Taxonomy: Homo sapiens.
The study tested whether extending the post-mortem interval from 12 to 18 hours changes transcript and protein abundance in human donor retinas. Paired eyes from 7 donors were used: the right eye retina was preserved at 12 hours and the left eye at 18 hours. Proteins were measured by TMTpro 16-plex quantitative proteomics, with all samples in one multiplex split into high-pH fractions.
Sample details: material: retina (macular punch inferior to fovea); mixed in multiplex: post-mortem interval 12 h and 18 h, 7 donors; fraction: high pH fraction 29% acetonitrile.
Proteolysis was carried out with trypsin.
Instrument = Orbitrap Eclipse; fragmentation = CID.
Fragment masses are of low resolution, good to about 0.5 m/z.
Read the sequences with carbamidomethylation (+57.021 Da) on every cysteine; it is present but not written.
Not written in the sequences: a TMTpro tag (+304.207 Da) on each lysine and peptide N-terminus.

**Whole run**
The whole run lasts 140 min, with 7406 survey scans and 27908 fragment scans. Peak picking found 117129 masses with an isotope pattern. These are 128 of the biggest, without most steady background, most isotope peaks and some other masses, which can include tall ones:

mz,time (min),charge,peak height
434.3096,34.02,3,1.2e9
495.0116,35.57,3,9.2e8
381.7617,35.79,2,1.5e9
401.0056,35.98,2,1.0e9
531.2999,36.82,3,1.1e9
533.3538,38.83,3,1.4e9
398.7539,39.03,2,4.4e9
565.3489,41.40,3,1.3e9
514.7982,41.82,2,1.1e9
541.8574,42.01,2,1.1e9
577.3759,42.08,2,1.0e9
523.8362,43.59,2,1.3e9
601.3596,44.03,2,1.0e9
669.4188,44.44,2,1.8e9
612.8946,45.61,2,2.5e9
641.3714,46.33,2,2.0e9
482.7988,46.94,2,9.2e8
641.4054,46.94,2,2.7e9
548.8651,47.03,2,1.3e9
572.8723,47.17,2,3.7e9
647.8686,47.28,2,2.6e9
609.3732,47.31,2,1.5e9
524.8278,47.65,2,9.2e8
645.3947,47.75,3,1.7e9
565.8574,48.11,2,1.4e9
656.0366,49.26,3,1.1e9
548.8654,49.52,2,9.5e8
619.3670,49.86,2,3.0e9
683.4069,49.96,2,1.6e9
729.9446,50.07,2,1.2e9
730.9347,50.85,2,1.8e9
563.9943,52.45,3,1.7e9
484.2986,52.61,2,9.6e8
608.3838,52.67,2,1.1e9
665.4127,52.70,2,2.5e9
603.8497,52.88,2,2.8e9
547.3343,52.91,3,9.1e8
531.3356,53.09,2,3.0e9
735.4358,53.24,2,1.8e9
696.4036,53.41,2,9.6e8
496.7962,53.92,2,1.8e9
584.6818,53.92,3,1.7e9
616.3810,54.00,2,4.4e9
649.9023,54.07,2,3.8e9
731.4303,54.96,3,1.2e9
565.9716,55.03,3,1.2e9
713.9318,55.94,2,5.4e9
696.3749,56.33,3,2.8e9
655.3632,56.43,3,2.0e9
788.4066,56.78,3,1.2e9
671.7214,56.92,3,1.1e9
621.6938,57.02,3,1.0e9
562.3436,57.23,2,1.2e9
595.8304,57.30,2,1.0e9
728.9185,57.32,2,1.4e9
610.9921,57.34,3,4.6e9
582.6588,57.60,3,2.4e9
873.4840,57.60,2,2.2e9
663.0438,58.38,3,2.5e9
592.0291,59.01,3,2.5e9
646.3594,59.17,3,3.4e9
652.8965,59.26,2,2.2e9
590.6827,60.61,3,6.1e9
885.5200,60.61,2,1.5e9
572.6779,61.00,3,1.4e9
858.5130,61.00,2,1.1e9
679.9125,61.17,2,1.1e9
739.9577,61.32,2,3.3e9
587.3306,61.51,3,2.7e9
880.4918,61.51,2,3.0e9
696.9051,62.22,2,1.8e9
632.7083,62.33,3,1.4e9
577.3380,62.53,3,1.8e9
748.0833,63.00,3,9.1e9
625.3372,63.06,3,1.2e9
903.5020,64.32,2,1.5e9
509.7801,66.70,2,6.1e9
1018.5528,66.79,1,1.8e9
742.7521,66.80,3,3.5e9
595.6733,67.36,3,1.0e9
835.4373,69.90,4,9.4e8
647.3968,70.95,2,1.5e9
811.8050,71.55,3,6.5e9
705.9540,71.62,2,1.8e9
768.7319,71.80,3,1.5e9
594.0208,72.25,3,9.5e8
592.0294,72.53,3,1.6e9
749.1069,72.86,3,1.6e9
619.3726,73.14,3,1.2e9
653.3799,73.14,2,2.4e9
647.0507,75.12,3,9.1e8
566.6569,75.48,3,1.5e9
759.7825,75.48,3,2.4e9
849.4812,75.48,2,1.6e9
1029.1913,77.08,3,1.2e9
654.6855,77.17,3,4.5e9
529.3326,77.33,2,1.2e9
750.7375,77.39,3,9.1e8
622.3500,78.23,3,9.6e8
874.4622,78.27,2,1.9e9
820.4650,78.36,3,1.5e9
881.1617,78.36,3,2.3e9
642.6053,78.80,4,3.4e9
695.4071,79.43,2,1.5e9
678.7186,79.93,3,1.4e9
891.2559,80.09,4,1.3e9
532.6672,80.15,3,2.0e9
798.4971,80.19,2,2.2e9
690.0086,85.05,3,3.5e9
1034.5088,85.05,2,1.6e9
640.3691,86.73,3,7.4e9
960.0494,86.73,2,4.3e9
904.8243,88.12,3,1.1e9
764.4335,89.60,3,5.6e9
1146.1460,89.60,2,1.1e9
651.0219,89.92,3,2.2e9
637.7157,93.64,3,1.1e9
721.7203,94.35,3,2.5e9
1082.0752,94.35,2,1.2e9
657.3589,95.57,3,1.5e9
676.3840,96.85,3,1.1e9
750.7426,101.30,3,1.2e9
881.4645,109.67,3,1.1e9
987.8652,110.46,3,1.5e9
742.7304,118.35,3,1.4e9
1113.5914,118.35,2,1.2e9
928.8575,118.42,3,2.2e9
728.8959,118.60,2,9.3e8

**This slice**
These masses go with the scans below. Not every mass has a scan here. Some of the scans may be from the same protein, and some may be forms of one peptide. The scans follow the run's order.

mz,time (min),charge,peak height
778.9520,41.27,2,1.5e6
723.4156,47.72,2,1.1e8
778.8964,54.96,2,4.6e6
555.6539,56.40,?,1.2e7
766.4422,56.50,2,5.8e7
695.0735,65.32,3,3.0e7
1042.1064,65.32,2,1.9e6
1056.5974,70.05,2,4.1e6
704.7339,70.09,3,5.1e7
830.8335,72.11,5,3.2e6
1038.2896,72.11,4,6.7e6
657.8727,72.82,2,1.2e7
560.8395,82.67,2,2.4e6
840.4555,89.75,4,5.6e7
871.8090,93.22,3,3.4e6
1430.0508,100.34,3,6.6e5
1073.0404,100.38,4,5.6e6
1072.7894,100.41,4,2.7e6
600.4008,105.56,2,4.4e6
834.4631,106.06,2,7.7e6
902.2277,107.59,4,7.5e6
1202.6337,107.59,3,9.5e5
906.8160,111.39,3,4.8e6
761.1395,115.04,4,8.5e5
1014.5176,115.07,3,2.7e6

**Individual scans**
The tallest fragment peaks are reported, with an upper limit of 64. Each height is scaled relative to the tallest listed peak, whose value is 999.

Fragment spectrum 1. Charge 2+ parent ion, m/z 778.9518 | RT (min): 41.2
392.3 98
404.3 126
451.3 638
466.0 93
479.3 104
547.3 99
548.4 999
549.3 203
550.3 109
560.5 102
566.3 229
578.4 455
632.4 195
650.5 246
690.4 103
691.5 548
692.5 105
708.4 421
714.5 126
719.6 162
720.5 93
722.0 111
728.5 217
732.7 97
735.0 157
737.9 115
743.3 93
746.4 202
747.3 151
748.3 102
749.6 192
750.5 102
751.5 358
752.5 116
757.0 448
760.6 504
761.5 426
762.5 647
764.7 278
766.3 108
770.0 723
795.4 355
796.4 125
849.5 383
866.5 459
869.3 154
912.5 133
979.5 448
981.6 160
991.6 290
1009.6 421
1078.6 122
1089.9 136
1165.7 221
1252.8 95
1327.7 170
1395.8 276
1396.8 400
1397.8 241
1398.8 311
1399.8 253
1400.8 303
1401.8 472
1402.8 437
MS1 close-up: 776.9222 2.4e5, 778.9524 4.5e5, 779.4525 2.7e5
Fragment assignments:
y2 548.4
y3 708.4
y4 795.4
y5 866.5
y6 979.5
y7 1078.6
y8 1165.7
b1 392.3
b2 479.3
b3 578.4
b4 691.5
b5 762.5
b6 849.5
b7 1009.6
y3-H2O 690.4
b7-H2O 991.6
a7 981.6
y1 or a2 451.3
precursor-H2O++ 770.0
y2 iso1 549.3
b4 iso1 692.5
y4 iso1 796.4
Call: SSVLASCPK
Confidence: very strong
Other candidates: none in contention

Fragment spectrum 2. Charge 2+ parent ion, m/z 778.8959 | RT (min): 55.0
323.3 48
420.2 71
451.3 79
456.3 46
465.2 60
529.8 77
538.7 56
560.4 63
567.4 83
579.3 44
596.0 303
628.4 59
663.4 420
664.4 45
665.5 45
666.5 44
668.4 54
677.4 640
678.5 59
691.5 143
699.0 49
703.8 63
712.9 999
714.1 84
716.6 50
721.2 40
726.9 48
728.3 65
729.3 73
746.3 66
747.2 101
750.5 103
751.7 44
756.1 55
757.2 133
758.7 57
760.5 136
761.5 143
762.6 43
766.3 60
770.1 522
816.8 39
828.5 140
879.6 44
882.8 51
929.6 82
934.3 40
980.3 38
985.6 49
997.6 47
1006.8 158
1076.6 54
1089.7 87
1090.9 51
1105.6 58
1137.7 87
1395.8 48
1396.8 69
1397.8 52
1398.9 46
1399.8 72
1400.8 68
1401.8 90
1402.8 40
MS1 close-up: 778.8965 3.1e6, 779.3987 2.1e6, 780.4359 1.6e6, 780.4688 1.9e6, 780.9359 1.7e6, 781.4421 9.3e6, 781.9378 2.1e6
Fragment assignments:
y6 628.4
y7 729.3
y9 997.6
b3 560.4
b4 691.5
b5 828.5
b6 929.6
b7 1076.6
b8++ 567.4
b9++ 596.0
b10++ 677.4
b11++ 712.9
a4 663.4
a11 1396.8
precursor-H2O++ 770.1
Call: GVVMHTFGGYAN
Confidence: very strong
Other candidates: none in contention

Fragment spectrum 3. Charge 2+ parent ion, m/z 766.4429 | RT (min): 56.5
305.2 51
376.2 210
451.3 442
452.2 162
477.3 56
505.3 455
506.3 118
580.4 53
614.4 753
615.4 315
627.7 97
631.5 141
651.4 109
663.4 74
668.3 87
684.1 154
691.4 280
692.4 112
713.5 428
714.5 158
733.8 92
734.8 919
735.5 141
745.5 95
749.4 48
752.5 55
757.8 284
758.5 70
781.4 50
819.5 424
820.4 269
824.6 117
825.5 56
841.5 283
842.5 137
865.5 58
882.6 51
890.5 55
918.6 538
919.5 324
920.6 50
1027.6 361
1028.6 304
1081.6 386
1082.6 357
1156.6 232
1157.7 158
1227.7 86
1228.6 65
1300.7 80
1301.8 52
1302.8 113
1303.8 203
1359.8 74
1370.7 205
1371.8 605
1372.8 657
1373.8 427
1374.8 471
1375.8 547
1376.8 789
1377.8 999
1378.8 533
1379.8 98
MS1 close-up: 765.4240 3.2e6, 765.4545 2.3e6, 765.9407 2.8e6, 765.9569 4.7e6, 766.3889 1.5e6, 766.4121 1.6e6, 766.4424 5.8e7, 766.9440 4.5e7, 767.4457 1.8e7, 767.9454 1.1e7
Fragment assignments:
y1 451.3
y2 614.4
y3 713.5
y4 841.5
y5 1027.6
y6 1156.6
b1 376.2
b2 505.3
b3 691.4
b4 819.5
b5 918.6
b6 1081.6
y4-NH3 824.6
a2 477.3
a3 663.4
a5 890.5
precursor-H2O++ 757.8
y1 iso1 452.2
b2 iso1 506.3
y2 iso1 615.4
b3 iso1 692.4
y3 iso1 714.5
b4 iso1 820.4
y4-NH3 iso1 825.5
y4 iso1 842.5
b5 iso1 919.5
y6 iso1 1157.7
Call: AEWQVYK
Confidence: very strong
Other candidates: none in contention

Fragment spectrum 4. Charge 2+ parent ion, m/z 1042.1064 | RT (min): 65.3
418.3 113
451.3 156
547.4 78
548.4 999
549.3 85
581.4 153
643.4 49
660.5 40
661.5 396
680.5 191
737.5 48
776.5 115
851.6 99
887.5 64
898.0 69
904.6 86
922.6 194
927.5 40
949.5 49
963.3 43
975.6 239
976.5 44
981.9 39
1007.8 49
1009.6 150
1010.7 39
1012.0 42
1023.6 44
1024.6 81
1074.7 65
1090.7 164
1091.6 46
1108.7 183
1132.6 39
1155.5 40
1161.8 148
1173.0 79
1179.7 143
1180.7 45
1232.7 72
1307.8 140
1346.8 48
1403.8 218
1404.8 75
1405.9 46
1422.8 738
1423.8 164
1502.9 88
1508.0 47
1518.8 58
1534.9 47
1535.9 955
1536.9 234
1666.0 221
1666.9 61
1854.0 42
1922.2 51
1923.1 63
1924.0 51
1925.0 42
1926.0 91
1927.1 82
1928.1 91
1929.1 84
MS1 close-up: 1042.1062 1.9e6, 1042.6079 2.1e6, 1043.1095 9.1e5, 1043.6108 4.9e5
Fragment assignments:
y1 451.3
y2 548.4
y3 661.5
y4 776.5
y5 904.6
y6 975.6
y7 1074.7
y8 1161.8
y9 1232.7
y10 1346.8
y11 1403.8
y12 1502.9
y13 1666.0
b1 418.3
b2 581.4
b3 680.5
b4 737.5
b5 851.6
b6 922.6
b7 1009.6
b8 1108.7
b9 1179.7
b10 1307.8
b11 1422.8
b12 1535.9
y3-H2O 643.4
y5-NH3 887.5
b8-H2O 1090.7
b12-NH3 1518.8
y2 iso1 549.3
y6 iso1 976.5
b7 iso1 1010.7
b9 iso1 1180.7
b11 iso1 1423.8
b12 iso1 1536.9
y13 iso1 1666.9
Call: IYVGNASVAQDIPK
Confidence: very strong
Other candidates: none in contention

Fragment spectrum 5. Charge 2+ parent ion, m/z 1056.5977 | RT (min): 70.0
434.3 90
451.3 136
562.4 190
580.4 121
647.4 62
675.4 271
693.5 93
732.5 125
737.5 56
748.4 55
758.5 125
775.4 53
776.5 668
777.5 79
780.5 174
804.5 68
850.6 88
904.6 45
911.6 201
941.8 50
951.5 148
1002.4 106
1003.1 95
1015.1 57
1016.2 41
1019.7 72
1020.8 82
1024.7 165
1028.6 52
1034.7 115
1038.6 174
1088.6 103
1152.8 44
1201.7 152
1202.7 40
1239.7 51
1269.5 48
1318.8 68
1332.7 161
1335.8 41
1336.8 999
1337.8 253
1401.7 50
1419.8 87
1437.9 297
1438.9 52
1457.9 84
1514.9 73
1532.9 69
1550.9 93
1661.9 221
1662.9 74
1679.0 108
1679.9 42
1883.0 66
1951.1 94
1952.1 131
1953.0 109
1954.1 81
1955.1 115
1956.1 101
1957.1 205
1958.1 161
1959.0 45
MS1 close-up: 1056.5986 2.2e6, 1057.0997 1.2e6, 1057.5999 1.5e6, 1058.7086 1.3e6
Fragment assignments:
y1 451.3
y2 580.4
y3 693.5
y4 780.5
y5 911.6
y6 1024.7
y7 1152.8
y8 1239.7
y9 1336.8
y10 1437.9
y11 1550.9
y12 1679.0
b1 434.3
b2 562.4
b3 675.4
b4 776.5
b7 1088.6
b8 1201.7
b9 1332.7
b12 1661.9
y9-H2O 1318.8
b4-H2O 758.5
b10-H2O 1401.7
b11-H2O 1514.9
a3 647.4
a4 748.4
b10 or y10-H2O 1419.8
b4 iso1 777.5
b8 iso1 1202.7
y9 iso1 1337.8
y10 iso1 1438.9
b12 iso1 1662.9
y12 iso1 1679.9
Call: EQLTPSQIMSLEK
Confidence: very strong
Other candidates: none in contention

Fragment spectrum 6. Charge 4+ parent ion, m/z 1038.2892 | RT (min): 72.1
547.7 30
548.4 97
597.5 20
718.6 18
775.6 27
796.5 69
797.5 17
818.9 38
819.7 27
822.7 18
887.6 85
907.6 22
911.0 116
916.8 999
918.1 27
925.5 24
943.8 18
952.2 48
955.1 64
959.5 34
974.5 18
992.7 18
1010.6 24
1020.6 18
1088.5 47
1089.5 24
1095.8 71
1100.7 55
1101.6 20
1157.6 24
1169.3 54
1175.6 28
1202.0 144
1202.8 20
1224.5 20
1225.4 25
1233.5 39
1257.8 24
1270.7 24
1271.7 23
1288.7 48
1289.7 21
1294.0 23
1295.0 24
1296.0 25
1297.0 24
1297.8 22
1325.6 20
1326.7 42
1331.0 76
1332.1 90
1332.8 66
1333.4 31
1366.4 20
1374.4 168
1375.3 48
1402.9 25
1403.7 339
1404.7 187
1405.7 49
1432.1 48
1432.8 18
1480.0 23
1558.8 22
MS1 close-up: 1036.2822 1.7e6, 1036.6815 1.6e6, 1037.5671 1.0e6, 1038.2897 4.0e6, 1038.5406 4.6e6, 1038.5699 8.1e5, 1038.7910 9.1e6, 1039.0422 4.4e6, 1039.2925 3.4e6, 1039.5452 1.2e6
Fragment assignments:
y2 548.4
y8++ 775.6
y10++ 887.6
y13++ 1095.8
y14++ 1169.3
y18++ 1374.4
y18+++ 916.8
b4 796.5
b5 959.5
b6 1088.5
b7 1175.6
b8 1288.7
b9 1403.7
b13++ 907.6
b18++ 1257.8
b25+++ 1202.0
b7-H2O 1157.6
b8-H2O 1270.7
y18-NH3+++ or y18-H2O+++ 911.0
b4 iso1 797.5
b6 iso1 1089.5
b8 iso1 1289.7
b9 iso1 1404.7
Call: FSQEYESIDPGQQFTWEHSNLEVNKPK
Confidence: very strong
Other candidates: none in contention

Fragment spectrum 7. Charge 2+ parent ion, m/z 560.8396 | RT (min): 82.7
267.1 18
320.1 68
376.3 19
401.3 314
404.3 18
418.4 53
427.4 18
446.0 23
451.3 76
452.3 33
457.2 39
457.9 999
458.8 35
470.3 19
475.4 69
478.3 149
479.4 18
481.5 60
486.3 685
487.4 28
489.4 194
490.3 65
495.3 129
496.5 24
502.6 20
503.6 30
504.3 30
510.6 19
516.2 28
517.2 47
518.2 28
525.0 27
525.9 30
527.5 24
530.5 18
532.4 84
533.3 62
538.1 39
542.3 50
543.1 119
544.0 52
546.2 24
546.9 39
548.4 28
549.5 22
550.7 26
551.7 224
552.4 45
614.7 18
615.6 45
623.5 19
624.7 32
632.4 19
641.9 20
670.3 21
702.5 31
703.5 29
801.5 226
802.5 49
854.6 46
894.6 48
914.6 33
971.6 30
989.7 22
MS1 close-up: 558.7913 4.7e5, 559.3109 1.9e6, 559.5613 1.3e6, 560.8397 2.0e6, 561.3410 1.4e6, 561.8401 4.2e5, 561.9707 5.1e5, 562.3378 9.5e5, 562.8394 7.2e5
Fragment assignments:
y3 320.1
b2 489.4
b4 702.5
b5 801.5
b6 914.6
b7 971.6
precursor-H2O++ 551.7
b2 iso1 490.3
b5 iso1 802.5
Call: AIVNVIGM
Confidence: very strong
Other candidates: none in contention

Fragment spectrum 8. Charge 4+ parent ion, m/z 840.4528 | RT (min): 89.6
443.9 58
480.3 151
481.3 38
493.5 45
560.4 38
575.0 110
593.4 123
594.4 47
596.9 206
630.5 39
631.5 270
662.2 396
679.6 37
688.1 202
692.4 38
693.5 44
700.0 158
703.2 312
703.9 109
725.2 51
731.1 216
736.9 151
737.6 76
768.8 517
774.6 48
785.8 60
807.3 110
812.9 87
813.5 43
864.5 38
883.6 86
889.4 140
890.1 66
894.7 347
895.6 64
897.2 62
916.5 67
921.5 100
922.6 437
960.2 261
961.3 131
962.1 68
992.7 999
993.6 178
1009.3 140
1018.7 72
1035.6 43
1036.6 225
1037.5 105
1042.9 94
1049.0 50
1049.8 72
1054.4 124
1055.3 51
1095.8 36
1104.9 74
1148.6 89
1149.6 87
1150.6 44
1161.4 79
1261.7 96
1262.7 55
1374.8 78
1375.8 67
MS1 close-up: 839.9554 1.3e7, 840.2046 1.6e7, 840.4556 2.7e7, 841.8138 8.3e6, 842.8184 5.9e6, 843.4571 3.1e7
Fragment assignments: -
Call: none found

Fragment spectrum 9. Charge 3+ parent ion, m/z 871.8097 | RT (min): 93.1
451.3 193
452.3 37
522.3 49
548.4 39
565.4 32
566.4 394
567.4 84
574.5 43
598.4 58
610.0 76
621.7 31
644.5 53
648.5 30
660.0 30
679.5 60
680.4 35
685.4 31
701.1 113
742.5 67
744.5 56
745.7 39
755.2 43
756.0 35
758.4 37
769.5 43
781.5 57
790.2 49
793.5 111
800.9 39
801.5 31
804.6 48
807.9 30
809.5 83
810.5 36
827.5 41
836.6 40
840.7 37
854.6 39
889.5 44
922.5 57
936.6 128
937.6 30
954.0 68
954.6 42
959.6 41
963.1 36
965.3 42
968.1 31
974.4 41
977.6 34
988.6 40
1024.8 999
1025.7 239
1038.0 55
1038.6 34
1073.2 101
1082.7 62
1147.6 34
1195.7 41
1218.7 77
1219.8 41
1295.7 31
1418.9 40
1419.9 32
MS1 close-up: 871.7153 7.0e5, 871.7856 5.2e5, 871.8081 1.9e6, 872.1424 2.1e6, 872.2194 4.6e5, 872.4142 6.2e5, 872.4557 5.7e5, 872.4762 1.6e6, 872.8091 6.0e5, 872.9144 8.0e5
Fragment assignments:
y1 451.3
y2 566.4
y3 679.5
y4 793.5
y5 922.5
y7 1195.7
y7++ 598.4
y12++ 854.6
b2 565.4
b4 809.5
b7 1147.6
b8 1218.7
b8++ 610.0
b10 1418.9
b15++ 1024.8
b10-H2O++ 701.1
b16-H2O++ 1073.2
y1 iso1 452.3
y2 iso1 567.4
b4 iso1 810.5
b8 iso1 1219.8
b10 iso1 1419.9
Call: LFDEPQLASLCLENIDK
Confidence: very strong
Other candidates: none in contention

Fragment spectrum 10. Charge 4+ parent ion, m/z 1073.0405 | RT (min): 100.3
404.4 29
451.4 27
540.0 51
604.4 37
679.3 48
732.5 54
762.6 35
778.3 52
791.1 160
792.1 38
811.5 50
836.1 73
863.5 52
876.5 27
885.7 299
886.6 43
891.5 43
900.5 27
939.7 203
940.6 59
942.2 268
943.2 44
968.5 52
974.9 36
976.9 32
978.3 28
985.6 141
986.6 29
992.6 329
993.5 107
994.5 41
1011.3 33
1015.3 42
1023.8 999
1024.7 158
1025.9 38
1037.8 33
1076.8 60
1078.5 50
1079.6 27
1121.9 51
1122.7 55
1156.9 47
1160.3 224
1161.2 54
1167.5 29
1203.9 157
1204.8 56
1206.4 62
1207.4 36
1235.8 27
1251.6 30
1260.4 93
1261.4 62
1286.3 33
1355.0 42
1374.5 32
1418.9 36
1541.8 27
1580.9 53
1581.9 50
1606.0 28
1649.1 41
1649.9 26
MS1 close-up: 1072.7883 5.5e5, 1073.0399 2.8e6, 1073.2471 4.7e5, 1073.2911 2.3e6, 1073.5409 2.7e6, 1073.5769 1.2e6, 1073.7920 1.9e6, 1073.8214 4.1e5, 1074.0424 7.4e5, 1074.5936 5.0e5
Fragment assignments:
y6 811.5
y9 1078.5
y9++ 540.0
y13 1580.9
y13++ 791.1
y16++ 939.7
y18++ 1023.8
y20++ 1160.3
y21++ 1203.9
y22++ 1260.4
b1 404.4
b3 604.4
b4 732.5
b5 863.5
b6 992.6
b11 1541.8
b13++ 885.7
b14++ 942.2
b15++ 985.6
b6 iso1 993.5
y9 iso1 1079.6
y13 iso1 1581.9
Call: VTVQMEPSDSYEVLSCIPAPSLPYNQPGICYTLVR isolated at M+1
Confidence: very strong
Other candidates: none in contention

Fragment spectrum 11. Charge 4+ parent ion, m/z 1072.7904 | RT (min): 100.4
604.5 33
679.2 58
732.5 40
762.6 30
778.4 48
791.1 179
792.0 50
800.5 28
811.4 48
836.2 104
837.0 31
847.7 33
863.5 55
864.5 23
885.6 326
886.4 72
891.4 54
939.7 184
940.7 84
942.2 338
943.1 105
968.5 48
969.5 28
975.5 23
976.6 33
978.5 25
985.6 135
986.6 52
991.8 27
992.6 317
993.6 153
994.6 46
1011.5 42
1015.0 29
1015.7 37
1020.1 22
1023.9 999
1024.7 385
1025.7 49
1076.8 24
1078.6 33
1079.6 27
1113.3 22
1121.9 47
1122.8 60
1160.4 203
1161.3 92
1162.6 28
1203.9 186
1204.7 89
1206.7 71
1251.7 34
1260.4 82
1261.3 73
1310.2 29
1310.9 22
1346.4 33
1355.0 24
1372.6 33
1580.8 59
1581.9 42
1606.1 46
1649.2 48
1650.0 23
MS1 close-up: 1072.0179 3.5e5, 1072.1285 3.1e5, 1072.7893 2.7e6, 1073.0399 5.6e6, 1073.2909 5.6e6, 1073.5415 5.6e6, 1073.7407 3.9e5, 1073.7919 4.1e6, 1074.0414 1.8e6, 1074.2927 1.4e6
Fragment assignments:
y6 811.4
y9 1078.6
y10 1206.7
y13 1580.8
y13++ 791.1
y16++ 939.7
y18++ 1023.9
y20++ 1160.4
y21++ 1203.9
y22++ 1260.4
b3 604.5
b4 732.5
b5 863.5
b6 992.6
b12++ 836.2
b13++ 885.6
b14++ 942.2
b15++ 985.6
b5 iso1 864.5
b6 iso1 993.6
y9 iso1 1079.6
y13 iso1 1581.9
Call: VTVQMEPSDSYEVLSCIPAPSLPYNQPGICYTLVR
Confidence: very strong
Other candidates: none in contention

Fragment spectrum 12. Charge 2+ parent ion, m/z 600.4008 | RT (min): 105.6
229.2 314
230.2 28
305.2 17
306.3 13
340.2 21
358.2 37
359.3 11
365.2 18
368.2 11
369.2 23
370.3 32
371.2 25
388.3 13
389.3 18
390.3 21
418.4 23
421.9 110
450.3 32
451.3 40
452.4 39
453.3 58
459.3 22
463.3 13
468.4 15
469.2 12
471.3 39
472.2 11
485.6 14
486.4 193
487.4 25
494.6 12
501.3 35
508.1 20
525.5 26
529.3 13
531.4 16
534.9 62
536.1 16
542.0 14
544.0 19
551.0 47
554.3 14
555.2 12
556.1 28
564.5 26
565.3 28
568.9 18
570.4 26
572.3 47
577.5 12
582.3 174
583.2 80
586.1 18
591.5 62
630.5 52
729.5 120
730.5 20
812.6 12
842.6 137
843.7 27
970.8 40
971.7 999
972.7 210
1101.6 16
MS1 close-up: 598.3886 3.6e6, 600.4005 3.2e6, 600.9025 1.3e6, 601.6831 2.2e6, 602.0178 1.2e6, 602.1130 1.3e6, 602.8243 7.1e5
Fragment assignments:
y2 229.2
y3 358.2
y4 471.3
y5 570.4
b1 418.4
b3 630.5
b4 729.5
b5 842.6
b6 971.7
y3-H2O 340.2
y4-H2O 453.3
a1 390.3
precursor-H2O++ 591.5
y3 iso1 359.3
y4 iso1 472.2
b4 iso1 730.5
b5 iso1 843.7
b6 iso1 972.7
Call: ILVVIEPL
Confidence: very strong
Other candidates: none in contention

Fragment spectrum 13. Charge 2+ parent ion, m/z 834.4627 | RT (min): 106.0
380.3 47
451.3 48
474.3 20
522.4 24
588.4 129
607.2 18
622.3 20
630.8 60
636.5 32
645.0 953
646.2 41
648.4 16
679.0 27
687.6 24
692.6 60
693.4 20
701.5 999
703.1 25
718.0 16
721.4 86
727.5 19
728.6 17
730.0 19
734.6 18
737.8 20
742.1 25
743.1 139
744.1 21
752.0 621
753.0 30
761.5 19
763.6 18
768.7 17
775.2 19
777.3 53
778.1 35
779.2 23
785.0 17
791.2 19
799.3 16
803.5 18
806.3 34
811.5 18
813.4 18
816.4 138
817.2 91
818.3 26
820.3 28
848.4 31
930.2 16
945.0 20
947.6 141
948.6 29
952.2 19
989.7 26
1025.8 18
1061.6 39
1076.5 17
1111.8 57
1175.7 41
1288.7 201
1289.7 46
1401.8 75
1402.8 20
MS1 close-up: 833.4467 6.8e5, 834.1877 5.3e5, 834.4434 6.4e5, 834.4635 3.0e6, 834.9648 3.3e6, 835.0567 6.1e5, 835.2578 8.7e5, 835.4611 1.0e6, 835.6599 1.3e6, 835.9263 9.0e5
Fragment assignments:
y3 380.3
y6 721.4
b5 848.4
b6 947.6
b7 1061.6
b8 1175.7
b9 1288.7
b10 1401.8
b6 iso1 948.6
b9 iso1 1289.7
b10 iso1 1402.8
Call: TLEEAVNNIITF
Confidence: strong
Other candidates: none in contention

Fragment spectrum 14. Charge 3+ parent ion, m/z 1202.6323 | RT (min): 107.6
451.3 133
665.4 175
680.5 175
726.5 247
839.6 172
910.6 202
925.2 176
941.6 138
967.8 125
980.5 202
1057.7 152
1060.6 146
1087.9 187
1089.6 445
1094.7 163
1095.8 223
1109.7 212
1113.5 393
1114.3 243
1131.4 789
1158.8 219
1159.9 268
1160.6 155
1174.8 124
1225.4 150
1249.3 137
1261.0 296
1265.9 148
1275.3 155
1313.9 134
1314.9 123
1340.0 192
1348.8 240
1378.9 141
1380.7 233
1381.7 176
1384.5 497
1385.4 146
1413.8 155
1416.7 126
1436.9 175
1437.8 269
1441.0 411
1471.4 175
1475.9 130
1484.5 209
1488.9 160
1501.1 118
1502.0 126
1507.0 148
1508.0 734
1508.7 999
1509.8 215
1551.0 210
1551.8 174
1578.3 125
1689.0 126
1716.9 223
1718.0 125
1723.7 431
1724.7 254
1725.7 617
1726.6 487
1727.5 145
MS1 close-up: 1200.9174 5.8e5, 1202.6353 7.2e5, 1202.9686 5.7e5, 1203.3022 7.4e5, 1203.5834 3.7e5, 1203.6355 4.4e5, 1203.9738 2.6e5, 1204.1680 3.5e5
Fragment assignments:
y1 451.3
y4 726.5
y5 839.6
y6 910.6
y7 1057.7
y8 1158.8
y10 1416.7
y11++ 925.2
y14++ 1113.5
y17++ 1249.3
y18++ 1313.9
y20++ 1471.4
y21++ 1507.0
b4 665.4
b6 980.5
b7 1109.7
b10 1380.7
b14++ 1095.8
b17++ 1275.3
b18++ 1348.8
b19++ 1384.5
b20++ 1441.0
b21++ 1484.5
b18-H2O++ 1340.0
b10 iso1 1381.7
Call: FAAAWEEVGDTFEKEETFALSSTK
Confidence: very strong
Other candidates: none in contention

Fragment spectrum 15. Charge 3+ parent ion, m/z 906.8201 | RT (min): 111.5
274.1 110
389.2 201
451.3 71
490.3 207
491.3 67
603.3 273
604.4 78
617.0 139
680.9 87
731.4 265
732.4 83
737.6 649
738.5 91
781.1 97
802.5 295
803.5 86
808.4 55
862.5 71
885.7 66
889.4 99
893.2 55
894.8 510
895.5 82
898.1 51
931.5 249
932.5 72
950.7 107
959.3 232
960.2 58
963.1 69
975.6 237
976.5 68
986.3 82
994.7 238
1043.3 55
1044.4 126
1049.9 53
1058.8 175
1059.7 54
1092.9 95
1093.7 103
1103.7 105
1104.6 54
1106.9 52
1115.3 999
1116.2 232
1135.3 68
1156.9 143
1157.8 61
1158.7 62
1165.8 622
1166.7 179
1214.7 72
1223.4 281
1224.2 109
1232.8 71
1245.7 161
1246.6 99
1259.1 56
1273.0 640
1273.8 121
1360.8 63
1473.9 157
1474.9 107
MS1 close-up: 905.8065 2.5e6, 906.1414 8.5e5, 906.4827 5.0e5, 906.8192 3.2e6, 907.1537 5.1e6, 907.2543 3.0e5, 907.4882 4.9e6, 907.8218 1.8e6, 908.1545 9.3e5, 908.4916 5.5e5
Fragment assignments:
y2 274.1
y3 389.2
y7 802.5
y8 931.5
y10 1158.7
y11 1245.7
y14++ 808.4
b5 862.5
b6 975.6
b7 1103.7
b8 1232.8
b8++ 617.0
b9 1360.8
b9++ 680.9
b10 1473.9
b10++ 737.6
b11++ 781.1
b13++ 894.8
b14++ 959.3
b18++ 1165.8
b19++ 1223.4
b20++ 1273.0
b13-H2O++ 885.7
y4 or b2 490.3
y5 or b3 603.3
y6 or b4 731.4
y17++ or b15++ 994.7
b16++ or y18++ 1058.8
b17++ or y19++ 1115.3
y7 iso1 803.5
y8 iso1 932.5
b6 iso1 976.5
b7 iso1 1104.6
y11 iso1 1246.6
b10 iso1 1474.9
Call: GQLQMIQEQISNLEAQITDVR
Confidence: very strong
Other candidates: none in contention

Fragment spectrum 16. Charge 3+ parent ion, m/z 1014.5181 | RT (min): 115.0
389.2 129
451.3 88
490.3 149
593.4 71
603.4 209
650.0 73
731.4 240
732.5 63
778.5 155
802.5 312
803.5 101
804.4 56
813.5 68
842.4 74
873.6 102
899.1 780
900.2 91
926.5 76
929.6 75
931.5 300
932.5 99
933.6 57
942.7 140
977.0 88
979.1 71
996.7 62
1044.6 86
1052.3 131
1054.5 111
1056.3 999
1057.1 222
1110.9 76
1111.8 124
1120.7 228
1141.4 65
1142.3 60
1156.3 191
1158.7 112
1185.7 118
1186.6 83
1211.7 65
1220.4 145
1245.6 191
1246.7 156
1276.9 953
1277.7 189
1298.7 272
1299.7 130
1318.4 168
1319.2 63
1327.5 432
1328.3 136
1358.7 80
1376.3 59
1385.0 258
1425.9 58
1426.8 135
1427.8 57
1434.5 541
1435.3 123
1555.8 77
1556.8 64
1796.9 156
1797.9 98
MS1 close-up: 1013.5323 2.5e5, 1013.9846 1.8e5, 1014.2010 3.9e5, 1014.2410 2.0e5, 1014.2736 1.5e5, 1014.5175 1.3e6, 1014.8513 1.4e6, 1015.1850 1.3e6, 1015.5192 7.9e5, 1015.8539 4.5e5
Relative to scan 15, the neutral mass is about 323.09 Da heavier. Shared peaks include scan 15's y3, y7, y8, y10 and y11. Moved by the same mass, divided by the ion's charge: scan 15's b5 to 1185.7 (b7 here), b6 to 1298.7 (b8 here), b7 to 1426.8 (b9 here), b8 to 1555.8 (b10 here), b8++ to 778.5 (b10++ here).
Fragment assignments:
y3 389.2
y4 490.3
y5 603.4
y6 731.4
y7 802.5
y8 931.5
y9 1044.6
y10 1158.7
y11 1245.6
y12 1358.7
b4 813.5
b5 926.5
b6 1054.5
b7 1185.7
b7++ 593.4
b8 1298.7
b8++ 650.0
b9 1426.8
b10 1555.8
b10++ 778.5
b11++ 842.4
b12 1796.9
b12++ 899.1
b13++ 942.7
b15++ 1056.3
b16++ 1120.7
b17++ 1156.3
b18++ 1220.4
b19++ 1276.9
b20++ 1327.5
b21++ 1385.0
b22++ 1434.5
b16-H2O++ 1111.8
b20-H2O++ 1318.4
y6 iso1 732.5
y7 iso1 803.5
y8 iso1 932.5
b7 iso1 1186.6
y11 iso1 1246.7
b8 iso1 1299.7
b9 iso1 1427.8
b10 iso1 1556.8
b12 iso1 1797.9
Call: YCGQLQMIQEQISNLEAQITDVR
Confidence: very strong
Other candidates: none in contention

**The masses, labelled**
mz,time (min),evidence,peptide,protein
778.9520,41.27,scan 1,SSVLASCPK,TFAM
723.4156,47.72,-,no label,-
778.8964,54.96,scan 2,GVVMHTFGGYAN,WDR82
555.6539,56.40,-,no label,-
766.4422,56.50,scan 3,AEWQVYK,TFAM
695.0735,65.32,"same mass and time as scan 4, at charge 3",IYVGNASVAQDIPK,DUSP3
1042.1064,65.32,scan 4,IYVGNASVAQDIPK,DUSP3
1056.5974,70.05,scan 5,EQLTPSQIMSLEK,TFAM
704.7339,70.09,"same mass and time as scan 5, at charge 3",EQLTPSQIMSLEK,TFAM
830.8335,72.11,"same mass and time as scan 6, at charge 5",FSQEYESIDPGQQFTWEHSNLEVNKPK,PTPRD
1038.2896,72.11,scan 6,FSQEYESIDPGQQFTWEHSNLEVNKPK,PTPRD
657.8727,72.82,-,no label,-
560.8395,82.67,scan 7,AIVNVIGM,SF3B1
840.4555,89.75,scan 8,no label,-
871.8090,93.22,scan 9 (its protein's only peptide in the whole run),LFDEPQLASLCLENIDK,BTBD2 (rests on one peptide)
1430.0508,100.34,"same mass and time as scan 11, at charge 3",VTVQMEPSDSYEVLSCIPAPSLPYNQPGICYTLVR,COPG2
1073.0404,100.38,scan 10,VTVQMEPSDSYEVLSCIPAPSLPYNQPGICYTLVR isolated at M+1,COPG2
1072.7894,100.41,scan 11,VTVQMEPSDSYEVLSCIPAPSLPYNQPGICYTLVR,COPG2
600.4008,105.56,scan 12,ILVVIEPL,SF3B1
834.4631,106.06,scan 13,TLEEAVNNIITF,COPG2
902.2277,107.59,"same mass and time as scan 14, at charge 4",FAAAWEEVGDTFEKEETFALSSTK,COPG2
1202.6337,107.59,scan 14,FAAAWEEVGDTFEKEETFALSSTK,COPG2
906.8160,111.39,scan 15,GQLQMIQEQISNLEAQITDVR,"KRT9 (or a close relative), a contaminant"
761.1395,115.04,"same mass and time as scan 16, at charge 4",YCGQLQMIQEQISNLEAQITDVR,"KRT9 (or a close relative), a contaminant"
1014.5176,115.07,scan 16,YCGQLQMIQEQISNLEAQITDVR,"KRT9 (or a close relative), a contaminant"

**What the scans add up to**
- Scans 1, 3 and 5: 3 peptides of Transcription factor A, mitochondrial (TFAM, Q00059). These scans cover residues 43-51, 105-111 and 119-131 of its 246 residues.
- Scans 7 and 12: 2 peptides of Splicing factor 3B subunit 1 (SF3B1, O75533). These scans cover residues 574-581 and 999-1006 of its 1304 residues.
- Scans 10, 11, 13 and 14: 3 peptides of Coatomer subunit gamma-2 (COPG2, Q9UBF2). These scans cover residues 674-708 and 769-804 of its 871 residues.
- Scans 15 and 16: 2 peptides of Keratin, type I cytoskeletal 9 (KRT9, P35527), a common contaminant. These scans cover residues 405-427 of its 623 residues.